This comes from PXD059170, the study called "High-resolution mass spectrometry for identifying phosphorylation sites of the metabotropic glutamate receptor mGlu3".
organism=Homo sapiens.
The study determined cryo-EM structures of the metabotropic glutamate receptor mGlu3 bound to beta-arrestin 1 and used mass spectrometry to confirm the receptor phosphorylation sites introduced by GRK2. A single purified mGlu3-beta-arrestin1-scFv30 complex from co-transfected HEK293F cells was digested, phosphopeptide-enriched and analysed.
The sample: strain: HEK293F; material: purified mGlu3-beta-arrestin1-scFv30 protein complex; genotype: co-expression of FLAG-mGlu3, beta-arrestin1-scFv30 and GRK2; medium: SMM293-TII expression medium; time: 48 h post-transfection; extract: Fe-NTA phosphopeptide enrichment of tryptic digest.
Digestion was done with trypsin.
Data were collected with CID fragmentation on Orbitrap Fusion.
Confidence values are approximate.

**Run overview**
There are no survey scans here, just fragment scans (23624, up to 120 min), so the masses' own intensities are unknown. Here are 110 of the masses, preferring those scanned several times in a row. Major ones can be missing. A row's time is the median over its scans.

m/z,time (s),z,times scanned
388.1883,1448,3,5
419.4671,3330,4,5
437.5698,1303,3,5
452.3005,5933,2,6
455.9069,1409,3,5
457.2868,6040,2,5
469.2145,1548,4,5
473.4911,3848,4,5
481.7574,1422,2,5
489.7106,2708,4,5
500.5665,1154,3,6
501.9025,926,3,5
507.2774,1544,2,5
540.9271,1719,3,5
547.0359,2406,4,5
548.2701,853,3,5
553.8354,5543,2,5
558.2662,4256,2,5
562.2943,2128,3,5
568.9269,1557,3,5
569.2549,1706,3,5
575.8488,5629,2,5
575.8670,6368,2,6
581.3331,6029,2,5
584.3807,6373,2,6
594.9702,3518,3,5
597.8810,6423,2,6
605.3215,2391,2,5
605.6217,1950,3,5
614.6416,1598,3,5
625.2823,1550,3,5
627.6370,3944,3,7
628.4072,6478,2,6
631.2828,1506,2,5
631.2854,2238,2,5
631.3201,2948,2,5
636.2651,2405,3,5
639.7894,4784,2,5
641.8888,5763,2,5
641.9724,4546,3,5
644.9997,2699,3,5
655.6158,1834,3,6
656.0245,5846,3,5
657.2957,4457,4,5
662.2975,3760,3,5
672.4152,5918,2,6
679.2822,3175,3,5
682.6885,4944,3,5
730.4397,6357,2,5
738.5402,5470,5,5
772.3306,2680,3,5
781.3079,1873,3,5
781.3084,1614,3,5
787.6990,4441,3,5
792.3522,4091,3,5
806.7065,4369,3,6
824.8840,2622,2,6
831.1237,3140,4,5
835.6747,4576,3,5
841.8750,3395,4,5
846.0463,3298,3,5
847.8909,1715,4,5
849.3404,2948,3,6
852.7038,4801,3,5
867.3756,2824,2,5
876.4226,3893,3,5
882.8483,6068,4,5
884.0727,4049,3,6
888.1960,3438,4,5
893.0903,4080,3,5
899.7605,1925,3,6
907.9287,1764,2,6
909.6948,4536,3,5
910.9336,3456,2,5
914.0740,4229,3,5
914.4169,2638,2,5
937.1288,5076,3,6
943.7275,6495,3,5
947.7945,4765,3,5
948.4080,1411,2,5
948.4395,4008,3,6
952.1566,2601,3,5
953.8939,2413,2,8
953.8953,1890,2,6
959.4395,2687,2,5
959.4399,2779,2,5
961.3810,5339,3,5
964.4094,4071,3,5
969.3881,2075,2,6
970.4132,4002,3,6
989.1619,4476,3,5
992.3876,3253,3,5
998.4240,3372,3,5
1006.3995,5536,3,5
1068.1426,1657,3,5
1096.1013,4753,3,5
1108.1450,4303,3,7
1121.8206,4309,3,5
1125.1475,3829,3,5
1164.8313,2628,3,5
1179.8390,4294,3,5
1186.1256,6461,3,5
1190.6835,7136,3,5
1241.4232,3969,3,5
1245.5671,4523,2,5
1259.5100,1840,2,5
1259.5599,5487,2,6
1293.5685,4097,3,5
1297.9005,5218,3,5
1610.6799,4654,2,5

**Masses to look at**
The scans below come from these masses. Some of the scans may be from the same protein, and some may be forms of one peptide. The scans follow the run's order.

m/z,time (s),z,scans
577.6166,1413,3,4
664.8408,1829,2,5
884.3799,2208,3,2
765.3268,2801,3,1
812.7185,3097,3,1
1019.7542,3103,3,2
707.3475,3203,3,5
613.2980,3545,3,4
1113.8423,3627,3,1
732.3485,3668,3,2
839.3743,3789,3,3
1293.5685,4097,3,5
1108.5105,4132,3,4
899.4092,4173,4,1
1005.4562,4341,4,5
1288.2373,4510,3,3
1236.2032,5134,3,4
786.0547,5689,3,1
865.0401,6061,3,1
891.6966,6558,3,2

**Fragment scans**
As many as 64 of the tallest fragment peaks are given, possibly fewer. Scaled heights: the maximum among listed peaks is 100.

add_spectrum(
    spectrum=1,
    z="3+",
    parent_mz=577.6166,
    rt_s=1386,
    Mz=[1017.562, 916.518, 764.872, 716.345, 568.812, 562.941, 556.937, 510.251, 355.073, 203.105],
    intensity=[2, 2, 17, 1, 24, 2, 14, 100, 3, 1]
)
Top hit: TTPPTQKPPS[Phospho]PPMSGK
Chance of being right: 45%
Also possible: TTPPTQKPPSPPMS[Phospho]GK (15%)
Positional isomers that this scan does not fully resolve.
What each peak is for the leading candidate: 203.105 b2 | 716.345 y13^2 | 764.872 y14^2

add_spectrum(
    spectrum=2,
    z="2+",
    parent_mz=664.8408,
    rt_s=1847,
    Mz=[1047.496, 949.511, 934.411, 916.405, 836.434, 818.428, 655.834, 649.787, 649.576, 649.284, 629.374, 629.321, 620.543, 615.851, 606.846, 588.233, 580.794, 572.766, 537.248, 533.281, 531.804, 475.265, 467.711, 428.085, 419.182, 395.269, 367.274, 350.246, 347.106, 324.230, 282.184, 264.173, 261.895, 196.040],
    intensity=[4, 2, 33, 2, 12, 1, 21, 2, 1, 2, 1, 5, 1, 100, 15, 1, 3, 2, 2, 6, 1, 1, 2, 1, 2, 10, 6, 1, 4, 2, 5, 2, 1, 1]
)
Top hit: APIIPHS[Phospho]GSIEK
Chance of being right: 50%
Also possible: APIIPHSGS[Phospho]IEK (45%)
Positional isomers that this scan does not fully resolve.
What each peak is for the leading candidate: 264.173 b3-H2O | 282.184 b3 | 324.230 internal PII | 367.274 a4 | 395.269 b4 | 419.182 y7^2 | 467.711 y8^2 | 475.265 y9-H3PO4^2 | 531.804 y10-H3PO4^2 | 580.794 y10^2 | 615.851 precursor-H3PO4^2 | 629.321 y11^2 | 655.834 precursor-H2O^2 | 836.434 y8-H3PO4 | 916.405 y8-H2O | 934.411 y8 | 949.511 y9-H3PO4 | 1047.496 y9

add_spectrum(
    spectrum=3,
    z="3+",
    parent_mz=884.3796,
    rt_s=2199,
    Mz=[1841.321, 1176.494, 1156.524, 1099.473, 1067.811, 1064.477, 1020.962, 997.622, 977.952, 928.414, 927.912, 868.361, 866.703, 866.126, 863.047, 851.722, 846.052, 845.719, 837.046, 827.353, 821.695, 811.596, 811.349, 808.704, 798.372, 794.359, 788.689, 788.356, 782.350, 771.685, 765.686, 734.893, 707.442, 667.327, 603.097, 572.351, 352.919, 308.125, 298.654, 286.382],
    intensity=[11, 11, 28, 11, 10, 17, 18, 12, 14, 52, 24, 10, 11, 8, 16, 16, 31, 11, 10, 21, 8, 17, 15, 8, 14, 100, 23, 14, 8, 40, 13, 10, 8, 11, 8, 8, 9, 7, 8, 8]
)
Top hit: ATS[Phospho]PSSSVSGDFDDGHHSVSTPGPSR
Chance of being right: 50%
Also possible: AT[Phospho]SPSSSVSGDFDDGHHSVSTPGPSR (5%)
Positional isomers that this scan does not fully resolve.
What each peak is for the leading candidate: 667.327 y13^2 | 798.372 y15^2 | 851.722 precursor-H3PO4^3 | 927.912 y18^2 | 928.414 y18^2 13C | 1020.962 y20^2 | 1064.477 y21^2 | 1156.524 y23^2

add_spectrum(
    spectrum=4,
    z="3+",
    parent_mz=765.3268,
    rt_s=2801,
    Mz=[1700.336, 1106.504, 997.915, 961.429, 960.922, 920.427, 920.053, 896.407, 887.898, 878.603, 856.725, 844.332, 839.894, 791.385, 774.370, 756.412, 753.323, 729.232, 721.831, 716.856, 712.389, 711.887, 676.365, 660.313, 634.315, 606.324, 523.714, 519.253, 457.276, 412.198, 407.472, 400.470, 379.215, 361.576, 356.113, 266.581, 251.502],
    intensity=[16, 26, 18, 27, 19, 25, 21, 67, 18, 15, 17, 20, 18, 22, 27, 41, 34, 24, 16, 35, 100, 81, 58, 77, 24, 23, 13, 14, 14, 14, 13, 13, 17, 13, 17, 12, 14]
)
Top hit: EDEEDEDLGRGEEDSLEAEK
Chance of being right: 90%
What each peak is: 356.113 b3-H2O | 660.313 y12^2 | 716.856 y13^2 | 729.232 b6-H2O | 774.370 y14^2 | 791.385 y7 | 887.898 y16-NH3^2 | 896.407 y16^2 | 920.427 y8 | 960.922 y17^2 | 961.429 y17^2 13C | 1106.504 y10

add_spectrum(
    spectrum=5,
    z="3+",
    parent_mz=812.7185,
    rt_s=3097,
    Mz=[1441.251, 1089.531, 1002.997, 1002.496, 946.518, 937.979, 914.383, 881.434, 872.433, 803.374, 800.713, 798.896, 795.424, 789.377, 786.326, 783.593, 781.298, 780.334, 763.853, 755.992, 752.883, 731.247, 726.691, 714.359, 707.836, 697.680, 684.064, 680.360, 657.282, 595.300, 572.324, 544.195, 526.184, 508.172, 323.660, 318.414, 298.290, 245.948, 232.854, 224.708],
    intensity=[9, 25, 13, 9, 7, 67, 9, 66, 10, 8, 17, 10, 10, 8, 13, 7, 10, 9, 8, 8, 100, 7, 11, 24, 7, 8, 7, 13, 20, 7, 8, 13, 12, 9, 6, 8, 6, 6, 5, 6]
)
Top hit: EESSELEQPFAQDTSSVGPDRK
Chance of being right: 90%
What each peak is: 544.195 b5-H2O | 572.324 y5 | 595.300 y11^2 | 657.282 b6-H2O | 697.680 y19^3 | 726.691 y20^3 | 752.883 y14^2 | 786.326 b7-H2O | 872.433 y16-H2O^2 | 881.434 y16^2 | 914.383 b8-H2O | 937.979 y17^2 | 1002.496 y18^2 | 1002.997 y18^2 13C | 1089.531 y20^2

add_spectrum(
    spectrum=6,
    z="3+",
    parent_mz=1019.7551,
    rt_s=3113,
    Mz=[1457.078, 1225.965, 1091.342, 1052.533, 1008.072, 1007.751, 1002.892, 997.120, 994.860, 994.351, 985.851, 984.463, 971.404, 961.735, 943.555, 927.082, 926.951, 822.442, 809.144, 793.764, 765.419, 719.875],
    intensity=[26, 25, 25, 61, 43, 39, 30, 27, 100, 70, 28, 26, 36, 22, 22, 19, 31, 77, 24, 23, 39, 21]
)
Top hit: GEADDEDDDEDGQDNQGTVTEGSSPAYLK
Chance of being right: 60%
What each peak is: 765.419 y7 | 822.442 y8 | 1052.533 y10 | 1091.342 b10

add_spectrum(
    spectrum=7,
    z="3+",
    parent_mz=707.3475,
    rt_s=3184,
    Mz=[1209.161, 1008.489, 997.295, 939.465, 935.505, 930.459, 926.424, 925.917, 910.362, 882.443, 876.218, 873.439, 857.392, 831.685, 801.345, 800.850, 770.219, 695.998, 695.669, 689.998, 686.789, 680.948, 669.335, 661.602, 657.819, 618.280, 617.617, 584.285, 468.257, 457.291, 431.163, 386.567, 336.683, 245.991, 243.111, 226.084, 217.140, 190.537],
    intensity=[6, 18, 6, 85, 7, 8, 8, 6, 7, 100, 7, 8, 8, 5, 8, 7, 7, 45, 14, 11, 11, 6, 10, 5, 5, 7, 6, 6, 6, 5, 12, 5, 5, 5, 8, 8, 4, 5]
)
Top hit: NQNPDLTGLCEPTPQDHIK
Chance of being right: 90%
What each peak is: 226.084 b2-NH3 | 243.111 b2 | 431.163 internal CEPT | 468.257 y8^2 | 584.285 y10^2 | 669.335 y12^2 | 873.439 y16-H2O^2 | 882.443 y16^2 | 930.459 y17-H2O^2 | 935.505 y8 | 939.465 y17^2

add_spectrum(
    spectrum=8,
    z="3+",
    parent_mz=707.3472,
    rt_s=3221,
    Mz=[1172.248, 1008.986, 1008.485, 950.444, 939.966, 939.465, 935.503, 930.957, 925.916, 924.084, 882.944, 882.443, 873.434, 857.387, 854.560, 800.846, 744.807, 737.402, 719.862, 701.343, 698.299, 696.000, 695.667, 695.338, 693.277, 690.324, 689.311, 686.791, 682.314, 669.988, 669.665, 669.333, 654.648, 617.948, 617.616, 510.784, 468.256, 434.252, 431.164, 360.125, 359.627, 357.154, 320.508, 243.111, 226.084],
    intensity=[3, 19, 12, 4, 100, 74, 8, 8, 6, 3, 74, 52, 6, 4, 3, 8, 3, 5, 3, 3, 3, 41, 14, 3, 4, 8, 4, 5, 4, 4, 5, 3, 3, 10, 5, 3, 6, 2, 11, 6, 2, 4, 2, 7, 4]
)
Same precursor as scan 7. The peaks in common include that scan's b2, y8, y8^2, y12^2, y16^2 and y17^2.
Top hit: NQNPDLTGLCEPTPQDHIK
Chance of being right: 90%
What each peak is: 226.084 b2-NH3 | 243.111 b2 | 357.154 b3 | 431.164 internal CEPT | 468.256 y8^2 | 669.333 y12^2 | 682.314 b6 | 701.343 precursor-H2O^3 | 719.862 y13^2 | 737.402 y6 | 873.434 y16-H2O^2 | 882.443 y16^2 | 882.944 y16^2 13C | 930.957 y17-NH3^2 | 935.503 y8 | 939.465 y17^2 | 939.966 y17^2 13C

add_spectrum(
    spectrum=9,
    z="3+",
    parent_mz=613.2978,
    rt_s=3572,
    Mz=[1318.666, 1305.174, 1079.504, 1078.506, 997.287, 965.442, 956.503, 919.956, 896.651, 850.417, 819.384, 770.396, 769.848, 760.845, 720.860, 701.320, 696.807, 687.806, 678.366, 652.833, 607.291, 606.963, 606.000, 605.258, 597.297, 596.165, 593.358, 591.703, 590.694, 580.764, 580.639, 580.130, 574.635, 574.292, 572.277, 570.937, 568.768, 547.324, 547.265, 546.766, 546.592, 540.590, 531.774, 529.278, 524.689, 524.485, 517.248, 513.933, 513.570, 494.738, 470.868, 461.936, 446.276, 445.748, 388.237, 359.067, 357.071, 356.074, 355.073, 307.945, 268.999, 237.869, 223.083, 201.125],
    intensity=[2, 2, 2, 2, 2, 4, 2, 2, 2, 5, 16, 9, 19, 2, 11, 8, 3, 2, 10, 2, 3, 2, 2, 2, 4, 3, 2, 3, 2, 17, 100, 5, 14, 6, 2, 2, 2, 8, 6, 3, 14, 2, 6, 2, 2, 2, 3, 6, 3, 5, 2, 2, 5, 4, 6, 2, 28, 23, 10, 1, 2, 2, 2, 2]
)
Top hit: SLVHRLS[Phospho]DGDMTSALR
Chance of being right: 99%
What each peak is: 201.125 b2 | 388.237 b7-H3PO4^2 | 445.748 b8-H3PO4^2 | 446.276 y4 | 494.738 b8^2 | 513.570 y13^3 | 531.774 b10-H3PO4^2 | 546.592 y14^3 | 547.324 y5 | 580.639 precursor-H3PO4^3 | 580.764 b10^2 | 593.358 b5 | 597.297 b11-H3PO4^2 | 607.291 precursor-H2O^3 | 678.366 y6 | 687.806 b12-H2O^2 | 696.807 b12^2 | 701.320 y12^2 | 720.860 y13-H3PO4^2 | 760.845 y13-H2O^2 | 769.848 y13^2 | 770.396 y14-H3PO4^2 | 819.384 y14^2 | 850.417 y8 | 965.442 y9

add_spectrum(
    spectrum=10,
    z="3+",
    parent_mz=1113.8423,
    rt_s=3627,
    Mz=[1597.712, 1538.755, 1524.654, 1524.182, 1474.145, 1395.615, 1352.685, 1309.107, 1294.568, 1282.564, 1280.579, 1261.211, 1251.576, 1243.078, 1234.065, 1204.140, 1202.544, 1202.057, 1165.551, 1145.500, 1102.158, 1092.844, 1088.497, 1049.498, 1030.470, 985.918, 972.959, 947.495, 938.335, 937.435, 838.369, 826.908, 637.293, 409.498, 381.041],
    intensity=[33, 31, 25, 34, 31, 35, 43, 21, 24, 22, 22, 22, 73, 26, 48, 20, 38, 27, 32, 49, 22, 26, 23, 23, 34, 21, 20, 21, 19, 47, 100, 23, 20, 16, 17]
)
Top hit: PSAAVNHVSSTTSLGENYEDDDLVNSDEVM[Oxidation]K
Chance of being right: 90%
What each peak is: 637.293 y5 | 826.908 b17^2 | 838.369 y7 | 937.435 y8 | 972.959 b19^2 | 1030.470 b20^2 | 1145.500 b22^2 | 1165.551 y10 | 1202.057 b23^2 | 1243.078 b24-NH3^2 | 1251.576 b24^2 | 1280.579 y11 | 1282.564 y23^2 | 1352.685 b14 | 1395.615 y12 | 1474.145 b28^2 | 1524.654 y13 | 1538.755 b16

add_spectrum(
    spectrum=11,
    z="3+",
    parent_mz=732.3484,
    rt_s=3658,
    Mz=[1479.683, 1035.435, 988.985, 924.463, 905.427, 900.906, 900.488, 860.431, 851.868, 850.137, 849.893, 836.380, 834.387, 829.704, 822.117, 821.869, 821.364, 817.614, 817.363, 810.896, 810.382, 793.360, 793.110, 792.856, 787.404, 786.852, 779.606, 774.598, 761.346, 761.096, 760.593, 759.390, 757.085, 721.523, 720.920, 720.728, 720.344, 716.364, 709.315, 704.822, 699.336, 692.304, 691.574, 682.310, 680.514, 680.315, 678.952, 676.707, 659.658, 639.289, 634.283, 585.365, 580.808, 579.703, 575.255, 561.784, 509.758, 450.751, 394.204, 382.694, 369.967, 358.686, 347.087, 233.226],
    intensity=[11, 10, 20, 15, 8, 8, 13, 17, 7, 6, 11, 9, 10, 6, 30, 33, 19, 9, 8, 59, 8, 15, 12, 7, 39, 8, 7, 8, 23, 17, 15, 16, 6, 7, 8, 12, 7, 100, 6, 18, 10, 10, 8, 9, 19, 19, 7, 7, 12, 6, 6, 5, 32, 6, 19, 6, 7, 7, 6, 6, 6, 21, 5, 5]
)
Top hit: SMEQVCGGDKPYIAPSDLER
Chance of being right: 90%
What each peak is: 358.686 y6^2 | 394.204 y7^2 | 450.751 y8^2 | 575.255 b5 | 580.808 y10^2 | 659.658 y18^3 | 699.336 y6-NH3 | 704.822 b13^2 | 716.364 y6 | 759.390 y14^2 | 787.404 y7 | 810.896 y15^2 | 860.431 y16^2 | 900.488 y8 | 924.463 y17^2 | 988.985 y18^2 | 1035.435 b10 | 1479.683 b14

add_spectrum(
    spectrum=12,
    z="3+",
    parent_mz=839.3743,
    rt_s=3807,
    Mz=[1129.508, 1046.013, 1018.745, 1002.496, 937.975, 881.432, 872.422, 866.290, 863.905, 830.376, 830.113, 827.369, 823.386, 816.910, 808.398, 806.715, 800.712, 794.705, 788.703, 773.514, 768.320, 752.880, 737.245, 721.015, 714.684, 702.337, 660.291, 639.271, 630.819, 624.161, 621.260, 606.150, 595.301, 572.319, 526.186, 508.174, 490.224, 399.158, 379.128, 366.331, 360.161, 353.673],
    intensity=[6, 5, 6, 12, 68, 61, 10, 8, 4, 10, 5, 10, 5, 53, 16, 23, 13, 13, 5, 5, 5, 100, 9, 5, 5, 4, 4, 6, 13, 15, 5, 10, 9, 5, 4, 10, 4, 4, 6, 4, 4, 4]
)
Compared with scan 5, this peptide measures about 79.97 Da heavier. The peaks in common include scan 5's y5, y11^2, y14^2, y16^2, y17^2 and y18^2. Shifted by that mass, divided by the ion's charge: that scan's y20^2 to 1129.508.
Top hit: EES[Phospho]SELEQPFAQDTSSVGPDRK
Chance of being right: 85%
What each peak is: 572.319 y5 | 595.301 y11^2 | 624.161 b5-H2O | 630.819 y12^2 | 737.245 b6-H2O | 752.880 y14^2 | 806.715 precursor-H3PO4^3 | 808.398 y15-NH3^2 | 816.910 y15^2 | 866.290 b7-H2O | 872.422 y16-H2O^2 | 881.432 y16^2 | 937.975 y17^2 | 1002.496 y18^2 | 1046.013 y19^2 | 1129.508 y20^2

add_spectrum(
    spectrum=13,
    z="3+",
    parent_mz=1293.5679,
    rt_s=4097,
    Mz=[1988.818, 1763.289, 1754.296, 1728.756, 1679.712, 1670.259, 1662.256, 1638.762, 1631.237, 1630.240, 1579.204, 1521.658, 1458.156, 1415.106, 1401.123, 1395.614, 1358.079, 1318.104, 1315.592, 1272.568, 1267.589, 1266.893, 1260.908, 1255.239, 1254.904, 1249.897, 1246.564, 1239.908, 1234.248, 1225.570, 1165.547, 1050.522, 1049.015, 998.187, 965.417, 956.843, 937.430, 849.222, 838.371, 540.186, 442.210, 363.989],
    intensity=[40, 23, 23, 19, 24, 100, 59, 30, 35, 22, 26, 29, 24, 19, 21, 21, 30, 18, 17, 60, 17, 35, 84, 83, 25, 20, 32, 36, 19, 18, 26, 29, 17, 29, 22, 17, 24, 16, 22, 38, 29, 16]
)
Relative to scan 10, the neutral mass is about 539.18 Da heavier. The peaks in common include scan 10's y7, y8, y10 and y12.
Top hit: RT[Phospho]SDPSAAVNHVSSTTSLGENYEDDDLVNSDEVM[Oxidation]K
Chance of being right: 65%
Also possible: RTS[Phospho]DPSAAVNHVSSTTSLGENYEDDDLVNSDEVM[Oxidation]K (25%)
Positional isomers that this scan does not fully resolve.
What each peak is for the leading candidate: 442.210 b4-H3PO4 | 540.186 b4 | 838.371 y7 | 937.430 y8 | 965.417 b9 | 1050.522 y9 | 1165.547 y10 | 1260.908 precursor-H3PO4^3 | 1315.592 b12 | 1395.614 y12 | 1630.240 b31-H3PO4^2 | 1670.259 y31^2

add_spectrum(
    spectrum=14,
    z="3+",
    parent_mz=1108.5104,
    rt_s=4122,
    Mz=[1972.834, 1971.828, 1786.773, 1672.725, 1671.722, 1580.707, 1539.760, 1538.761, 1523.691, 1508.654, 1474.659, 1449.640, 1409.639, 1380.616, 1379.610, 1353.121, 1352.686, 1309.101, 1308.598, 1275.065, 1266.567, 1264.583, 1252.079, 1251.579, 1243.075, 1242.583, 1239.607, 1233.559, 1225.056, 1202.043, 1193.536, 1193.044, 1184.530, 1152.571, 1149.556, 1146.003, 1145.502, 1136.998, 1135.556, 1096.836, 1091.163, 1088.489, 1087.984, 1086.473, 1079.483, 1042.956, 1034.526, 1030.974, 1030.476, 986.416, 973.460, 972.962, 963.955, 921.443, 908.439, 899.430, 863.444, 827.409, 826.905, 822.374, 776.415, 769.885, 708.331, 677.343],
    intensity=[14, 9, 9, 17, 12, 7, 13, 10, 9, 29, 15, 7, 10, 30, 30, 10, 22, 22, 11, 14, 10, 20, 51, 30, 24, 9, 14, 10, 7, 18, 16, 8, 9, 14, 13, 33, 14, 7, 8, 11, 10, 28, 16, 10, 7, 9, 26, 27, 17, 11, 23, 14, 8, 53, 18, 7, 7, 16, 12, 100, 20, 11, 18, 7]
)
Against scan 10, the neutral mass is about 16.00 Da lighter. Recurring here: scan 10's b14, b16, b17^2, b19^2, b20^2, b22^2, b23^2 and b24^2. Shifted by that mass: scan 10's y7 to 822.374, y8 to 921.443, y10 to 1149.556, y11 to 1264.583, y12 to 1379.610.
Top hit: PSAAVNHVSSTTSLGENYEDDDLVNSDEVMK
Chance of being right: 99%
What each peak is: 677.343 b7 | 708.331 y6 | 769.885 b16^2 | 776.415 b8 | 822.374 y7 | 826.905 b17^2 | 827.409 b17^2 13C | 863.444 b9 | 899.430 b18-H2O^2 | 908.439 b18^2 | 921.443 y8 | 963.955 b19-H2O^2 | 972.962 b19^2 | 973.460 b19^2 13C | 986.416 y17^2 | 1030.476 b20^2 | 1030.974 b20^2 13C | 1034.526 y9 | 1042.956 y18^2 | 1079.483 b21-NH3^2 | 1086.473 y19^2 | 1087.984 b21^2 | 1088.489 b21^2 13C | 1135.556 b12-NH3 | 1136.998 y20^2 | 1145.502 b22^2 | 1146.003 b22^2 13C | 1149.556 y10 | 1152.571 b12 | 1193.044 b23-H2O^2 | 1193.536 b23-NH3^2 | 1202.043 b23^2 | 1239.607 b13 | 1242.583 b24-H2O^2 | 1243.075 b24-NH3^2 | 1251.579 b24^2 | 1252.079 b24^2 13C | 1264.583 y11 | 1308.598 b25^2 | 1309.101 b25^2 13C | 1352.686 b14 | 1379.610 y12 | 1380.616 y12 13C | 1409.639 b27^2 | 1449.640 y26^2 | 1508.654 y13 | 1523.691 b29^2 | 1538.761 b16 | 1539.760 b16 13C | 1580.707 b30-NH3^2 | 1671.722 y14 | 1672.725 y14 13C | 1971.828 y17 | 1972.834 y17 13C

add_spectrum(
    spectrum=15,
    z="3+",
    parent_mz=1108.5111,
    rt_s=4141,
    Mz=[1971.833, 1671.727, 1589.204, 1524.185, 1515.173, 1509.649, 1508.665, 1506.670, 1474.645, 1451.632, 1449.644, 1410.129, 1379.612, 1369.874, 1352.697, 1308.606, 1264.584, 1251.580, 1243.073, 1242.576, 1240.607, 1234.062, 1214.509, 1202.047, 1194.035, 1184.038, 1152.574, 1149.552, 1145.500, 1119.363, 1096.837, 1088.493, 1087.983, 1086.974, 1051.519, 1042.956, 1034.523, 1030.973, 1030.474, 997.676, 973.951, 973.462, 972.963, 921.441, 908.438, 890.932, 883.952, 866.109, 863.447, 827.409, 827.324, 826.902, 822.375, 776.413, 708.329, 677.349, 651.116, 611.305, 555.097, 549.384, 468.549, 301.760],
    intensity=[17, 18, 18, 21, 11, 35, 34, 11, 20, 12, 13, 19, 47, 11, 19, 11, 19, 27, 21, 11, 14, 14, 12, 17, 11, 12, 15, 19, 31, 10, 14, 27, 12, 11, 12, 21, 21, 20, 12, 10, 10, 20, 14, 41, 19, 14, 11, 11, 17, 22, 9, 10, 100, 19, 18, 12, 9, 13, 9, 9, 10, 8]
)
Same precursor as scan 14 and at about the same time. Recurring here: that scan's y10, y11, y12, y13, y14, y17, y18^2 and y26^2.
Top hit: PSAAVNHVSSTTSLGENYEDDDLVNSDEVMK
Chance of being right: 99%
What each peak is: 611.305 b13-H2O^2 | 677.349 b7 | 708.329 y6 | 776.413 b8 | 822.375 y7 | 826.902 b17^2 | 863.447 b9 | 908.438 b18^2 | 921.441 y8 | 972.963 b19^2 | 973.462 b19^2 13C | 1030.474 b20^2 | 1030.973 b20^2 13C | 1034.523 y9 | 1042.956 y18^2 | 1051.519 b11 | 1087.983 b21^2 | 1088.493 b21^2 13C | 1145.500 b22^2 | 1149.552 y10 | 1152.574 b12 | 1202.047 b23^2 | 1242.576 b24-H2O^2 | 1243.073 b24-NH3^2 | 1251.580 b24^2 | 1264.584 y11 | 1308.606 b25^2 | 1352.697 b14 | 1379.612 y12 | 1449.644 y26^2 | 1508.665 y13 | 1515.173 b29-NH3^2 | 1589.204 b30^2 | 1671.727 y14 | 1971.833 y17

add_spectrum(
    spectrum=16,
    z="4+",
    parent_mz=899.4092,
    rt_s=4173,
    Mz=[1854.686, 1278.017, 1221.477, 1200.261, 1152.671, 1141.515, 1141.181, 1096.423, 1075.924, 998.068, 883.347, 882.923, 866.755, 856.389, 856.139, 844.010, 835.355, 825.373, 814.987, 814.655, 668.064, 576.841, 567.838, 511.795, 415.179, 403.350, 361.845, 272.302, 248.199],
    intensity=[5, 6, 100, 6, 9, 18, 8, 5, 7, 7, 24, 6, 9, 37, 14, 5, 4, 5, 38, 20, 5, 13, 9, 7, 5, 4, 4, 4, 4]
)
Top hit: ATPSKPSGLSLLPDYEDEEEEEEEEEGDGERK via the M+1 peak
Chance of being right: 60%
What each peak is: 567.838 b12-H2O^2 | 576.841 b12^2 | 814.655 y20^3 | 814.987 y20^3 13C | 856.139 y30^4 | 856.389 y30^4 13C | 1141.181 y30^3 | 1141.515 y30^3 13C | 1152.671 b12 | 1221.477 y20^2 | 1278.017 y21^2

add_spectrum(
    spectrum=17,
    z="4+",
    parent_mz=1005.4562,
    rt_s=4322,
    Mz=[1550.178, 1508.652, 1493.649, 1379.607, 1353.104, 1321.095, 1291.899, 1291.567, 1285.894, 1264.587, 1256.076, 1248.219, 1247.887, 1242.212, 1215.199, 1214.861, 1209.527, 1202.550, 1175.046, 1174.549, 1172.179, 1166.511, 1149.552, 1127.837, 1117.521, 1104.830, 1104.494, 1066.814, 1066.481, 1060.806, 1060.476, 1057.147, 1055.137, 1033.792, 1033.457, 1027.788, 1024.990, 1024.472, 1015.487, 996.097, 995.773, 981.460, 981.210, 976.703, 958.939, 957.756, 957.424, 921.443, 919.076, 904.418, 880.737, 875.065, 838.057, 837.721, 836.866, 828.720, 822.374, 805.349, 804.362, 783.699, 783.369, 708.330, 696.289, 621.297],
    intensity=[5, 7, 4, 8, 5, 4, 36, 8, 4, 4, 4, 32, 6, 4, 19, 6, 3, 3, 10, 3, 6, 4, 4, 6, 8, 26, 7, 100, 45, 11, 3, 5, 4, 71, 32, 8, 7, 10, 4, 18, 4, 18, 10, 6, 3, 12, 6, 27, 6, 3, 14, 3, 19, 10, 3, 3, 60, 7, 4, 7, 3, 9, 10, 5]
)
Top hit: RRTS[Phospho]DPSAAVNHVSSTTSLGENYEDDDLVNSDEVMK
Chance of being right: 25%
Also possible: RRT[Phospho]SDPSAAVNHVSSTTSLGENYEDDDLVNSDEVMK (15%); RRTSDPSAAVNHVSSTTS[Phospho]LGENYEDDDLVNSDEVMK (10%); RRTSDPSAAVNHVS[Phospho]STTSLGENYEDDDLVNSDEVMK (10%)
Positional isomers that this scan does not fully resolve.
What each peak is for the leading candidate: 621.297 y5 | 696.289 b5 | 708.330 y6 | 783.369 b22^3 | 783.699 b22^3 13C | 804.362 y7-H2O | 805.349 y7-NH3 | 822.374 y7 | 837.721 b23^3 | 838.057 b23^3 13C | 880.737 b24^3 | 904.418 y8-NH3 | 919.076 b25^3 | 921.443 y8 | 957.424 b26^3 | 957.756 b26^3 13C | 958.939 b18-H2O^2 | 995.773 b27^3 | 1015.487 b19-H2O^2 | 1033.457 b28^3 | 1033.792 b28^3 13C | 1066.481 b29^3 | 1066.814 b29^3 13C | 1104.494 b30^3 | 1117.521 b21^2 | 1149.552 y10 | 1174.549 b22^2 | 1214.861 b33^3 | 1215.199 b33^3 13C | 1247.887 b34^3 | 1256.076 b23^2 | 1264.587 y11 | 1291.567 b35^3 | 1379.607 y12 | 1508.652 y13

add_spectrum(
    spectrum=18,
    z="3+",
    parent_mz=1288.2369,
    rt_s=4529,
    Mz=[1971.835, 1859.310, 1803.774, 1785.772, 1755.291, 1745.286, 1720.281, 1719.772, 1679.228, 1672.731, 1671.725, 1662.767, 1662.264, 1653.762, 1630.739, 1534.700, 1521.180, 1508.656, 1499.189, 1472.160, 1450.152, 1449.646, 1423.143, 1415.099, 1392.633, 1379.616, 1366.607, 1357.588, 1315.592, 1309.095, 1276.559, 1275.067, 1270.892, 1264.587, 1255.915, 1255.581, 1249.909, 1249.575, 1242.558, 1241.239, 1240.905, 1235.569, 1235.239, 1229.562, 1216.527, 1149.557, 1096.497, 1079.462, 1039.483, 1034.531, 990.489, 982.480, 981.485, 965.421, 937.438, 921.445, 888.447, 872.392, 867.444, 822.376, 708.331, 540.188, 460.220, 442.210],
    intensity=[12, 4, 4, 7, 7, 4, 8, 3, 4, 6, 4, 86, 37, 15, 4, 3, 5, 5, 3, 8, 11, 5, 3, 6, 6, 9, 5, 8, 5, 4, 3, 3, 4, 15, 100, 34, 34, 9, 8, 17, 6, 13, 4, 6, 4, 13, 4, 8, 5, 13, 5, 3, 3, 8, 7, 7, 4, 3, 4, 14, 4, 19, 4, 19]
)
Against scan 15, the neutral mass is about 539.18 Da heavier. The peaks in common include scan 15's y9, y10, y11, y12, y13, y14, y17 and y26^2. Moved by the same mass, divided by the ion's charge: that scan's b7 to 1216.527 (b11 here), b8 to 1315.592 (b12 here), b17^2 to 1096.497 (b21^2 here), b19^2 to 1242.558 (b23^2 here), b21^2 to 1357.588 (b25^2 here).
Top hit: RT[Phospho]SDPSAAVNHVSSTTSLGENYEDDDLVNSDEVMK
Chance of being right: 65%
Also possible: RTS[Phospho]DPSAAVNHVSSTTSLGENYEDDDLVNSDEVMK (35%)
Positional isomers that this scan does not fully resolve.
What each peak is for the leading candidate: 442.210 b4-H3PO4 | 540.188 b4 | 708.331 y6 | 822.376 y7 | 867.444 b9-H3PO4 | 921.445 y8 | 937.438 b18-H2O^2 | 965.421 b9 | 981.485 b10-H3PO4 | 982.480 b10-H3PO4 13C | 990.489 b20-H3PO4^2 | 1034.531 y9 | 1039.483 b20^2 | 1079.462 b10 | 1096.497 b21^2 | 1149.557 y10 | 1216.527 b11 | 1242.558 b23^2 | 1255.581 precursor-H3PO4^3 | 1255.915 precursor-H3PO4^3 13C | 1264.587 y11 | 1315.592 b12 | 1357.588 b25^2 | 1379.616 y12 | 1392.633 y25^2 | 1415.099 b26^2 | 1449.646 y26^2 | 1450.152 y26^2 13C | 1499.189 y27^2 | 1508.656 y13 | 1521.180 b28^2 | 1534.700 y28^2 | 1653.762 y31-NH3^2 | 1662.264 y31^2 | 1662.767 y31^2 13C | 1671.725 y14 | 1672.731 y14 13C | 1679.228 b31^2 | 1719.772 y32^2 | 1720.281 y32^2 13C | 1785.772 y15 | 1971.835 y17

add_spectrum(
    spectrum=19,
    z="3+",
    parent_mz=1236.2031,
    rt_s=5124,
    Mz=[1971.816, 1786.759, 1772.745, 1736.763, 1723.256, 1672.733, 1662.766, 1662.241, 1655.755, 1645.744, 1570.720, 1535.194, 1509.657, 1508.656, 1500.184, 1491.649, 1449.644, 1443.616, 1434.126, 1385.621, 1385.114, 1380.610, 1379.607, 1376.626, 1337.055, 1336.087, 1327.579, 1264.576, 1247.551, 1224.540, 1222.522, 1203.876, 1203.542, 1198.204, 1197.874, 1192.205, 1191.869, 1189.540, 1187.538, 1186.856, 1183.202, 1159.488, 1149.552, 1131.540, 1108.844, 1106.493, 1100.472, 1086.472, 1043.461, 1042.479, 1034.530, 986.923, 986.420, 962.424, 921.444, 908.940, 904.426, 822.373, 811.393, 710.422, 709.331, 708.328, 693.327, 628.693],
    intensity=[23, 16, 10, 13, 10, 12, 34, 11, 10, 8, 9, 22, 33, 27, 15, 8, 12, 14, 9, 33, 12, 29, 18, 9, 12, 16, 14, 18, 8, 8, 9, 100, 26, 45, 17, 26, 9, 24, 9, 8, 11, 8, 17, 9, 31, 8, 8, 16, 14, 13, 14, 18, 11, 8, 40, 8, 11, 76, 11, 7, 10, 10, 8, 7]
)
Top hit: T[Phospho]SDPSAAVNHVSSTTSLGENYEDDDLVNSDEVMK
Chance of being right: 35%
Also possible: TSDPS[Phospho]AAVNHVSSTTSLGENYEDDDLVNSDEVMK (30%); TS[Phospho]DPSAAVNHVSSTTSLGENYEDDDLVNSDEVMK (25%)
Positional isomers that this scan does not fully resolve.
What each peak is for the leading candidate: 708.328 y6 | 822.373 y7 | 904.426 y8-NH3 | 921.444 y8 | 986.420 y17^2 | 986.923 y17^2 13C | 1034.530 y9 | 1086.472 y19^2 | 1131.540 y10-H2O | 1149.552 y10 | 1159.488 b11 | 1187.538 y21^2 | 1203.542 precursor-H3PO4^3 | 1203.876 precursor-H3PO4^3 13C | 1222.522 y22-NH3^2 | 1247.551 y11-NH3 | 1264.576 y11 | 1337.055 b25^2 | 1379.607 y12 | 1380.610 y12 13C | 1434.126 b27-H2O^2 | 1449.644 y26^2 | 1491.649 y13-NH3 | 1508.656 y13 | 1509.657 y13 13C | 1662.241 y31^2 | 1971.816 y17

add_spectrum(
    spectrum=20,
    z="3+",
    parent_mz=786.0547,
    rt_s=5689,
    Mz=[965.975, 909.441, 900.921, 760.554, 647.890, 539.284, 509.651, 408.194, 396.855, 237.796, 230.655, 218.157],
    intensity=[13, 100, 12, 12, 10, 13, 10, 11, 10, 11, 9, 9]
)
Top hit: [Gln->pyro-Glu]-QVNTISEAIVAEEDEEGRLDR
Chance of being right: 60%
What each peak is: 408.194 b4-H2O | 539.284 b5 | 900.921 y16-NH3^2 | 909.441 y16^2 | 965.975 y17^2

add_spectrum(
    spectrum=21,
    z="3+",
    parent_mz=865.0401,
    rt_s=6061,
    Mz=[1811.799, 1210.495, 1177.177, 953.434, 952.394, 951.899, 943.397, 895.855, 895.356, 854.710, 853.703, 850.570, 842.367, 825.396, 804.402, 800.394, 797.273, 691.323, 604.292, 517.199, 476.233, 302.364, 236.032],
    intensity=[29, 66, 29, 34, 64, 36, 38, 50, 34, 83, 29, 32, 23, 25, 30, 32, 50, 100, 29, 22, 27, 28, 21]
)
Top hit: EEENADSDDEGELQDLLSQDWR
Chance of being right: 60%
What each peak is: 476.233 y3 | 604.292 y4 | 691.323 y5 | 804.402 y6 | 953.434 y16^2

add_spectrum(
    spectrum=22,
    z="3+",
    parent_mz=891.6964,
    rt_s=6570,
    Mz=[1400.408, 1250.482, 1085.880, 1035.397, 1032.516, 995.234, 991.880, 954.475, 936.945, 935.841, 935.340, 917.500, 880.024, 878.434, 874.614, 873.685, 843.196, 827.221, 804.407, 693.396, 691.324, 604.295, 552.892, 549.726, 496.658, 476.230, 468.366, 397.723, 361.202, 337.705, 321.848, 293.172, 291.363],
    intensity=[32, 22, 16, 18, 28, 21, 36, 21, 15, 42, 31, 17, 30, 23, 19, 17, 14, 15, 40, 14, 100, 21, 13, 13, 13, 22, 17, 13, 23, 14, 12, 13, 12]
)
Top hit: EEENADS[Phospho]DDEGELQDLLSQDWR
Chance of being right: 90%
What each peak is: 361.202 y2 | 476.230 y3 | 604.295 y4 | 691.324 y5 | 804.407 y6 | 917.500 y7 | 1032.516 y8 | 1400.408 b12

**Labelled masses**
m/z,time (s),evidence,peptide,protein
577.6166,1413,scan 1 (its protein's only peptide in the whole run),TTPPTQKPPS[Phospho]PPMSGK (only a guess),"ABI2, if the peptide is right (rests on one peptide)"
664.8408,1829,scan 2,APIIPHS[Phospho]GSIEK (site uncertain),ZNF830
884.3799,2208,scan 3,ATS[Phospho]PSSSVSGDFDDGHHSVSTPGPSR (uncertain),"PBRM1, if the peptide is right"
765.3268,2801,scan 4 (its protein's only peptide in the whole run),EDEEDEDLGRGEEDSLEAEK,JAG2 (rests on one peptide)
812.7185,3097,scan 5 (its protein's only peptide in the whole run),EESSELEQPFAQDTSSVGPDRK,SAFB (or a close relative) (rests on one peptide)
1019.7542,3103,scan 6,GEADDEDDDEDGQDNQGTVTEGSSPAYLK (uncertain),"PBRM1, if the peptide is right"
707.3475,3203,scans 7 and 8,NQNPDLTGLCEPTPQDHIK,CBL
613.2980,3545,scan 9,SLVHRLS[Phospho]DGDMTSALR,ATRIP
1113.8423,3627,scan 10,PSAAVNHVSSTTSLGENYEDDDLVNSDEVM[Oxidation]K,ATL2
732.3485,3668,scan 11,SMEQVCGGDKPYIAPSDLER,ATL2
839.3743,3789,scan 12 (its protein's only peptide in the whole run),EES[Phospho]SELEQPFAQDTSSVGPDRK,SAFB (or a close relative) (rests on one peptide)
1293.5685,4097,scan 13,RT[Phospho]SDPSAAVNHVSSTTSLGENYEDDDLVNSDEVM[Oxidation]K (site uncertain),ATL2
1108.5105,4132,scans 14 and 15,PSAAVNHVSSTTSLGENYEDDDLVNSDEVMK,ATL2
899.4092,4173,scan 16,ATPSKPSGLSLLPDYEDEEEEEEEEEGDGERK via the M+1 peak (uncertain),"ZNF830, if the peptide is right"
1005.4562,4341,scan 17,RRTS[Phospho]DPSAAVNHVSSTTSLGENYEDDDLVNSDEVMK (only a guess),"ATL2, if the peptide is right"
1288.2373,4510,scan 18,RT[Phospho]SDPSAAVNHVSSTTSLGENYEDDDLVNSDEVMK (site uncertain),ATL2
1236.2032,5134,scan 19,T[Phospho]SDPSAAVNHVSSTTSLGENYEDDDLVNSDEVMK (site uncertain),ATL2
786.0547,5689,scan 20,[Gln->pyro-Glu]-QVNTISEAIVAEEDEEGRLDR (uncertain),"ZNF830, if the peptide is right"
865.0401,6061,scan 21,EEENADSDDEGELQDLLSQDWR (uncertain),"ZNF830, if the peptide is right"
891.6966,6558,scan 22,EEENADS[Phospho]DDEGELQDLLSQDWR,ZNF830

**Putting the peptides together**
- Scans 2 and 22: 2 peptides of Zinc finger protein 830 (ZNF830, Q96NB3). These scans cover residues 217-228 and 345-366 of its 372 residues. Scans 16, 20 and 21 may belong here too.
- Scans 10, 11, 13, 14, 15, 18 and 19: 4 peptides of Atlastin-2 (ATL2, Q8NHH9). These scans cover residues 22-56 and 397-416 of its 583 residues. Scan 17 may belong here too.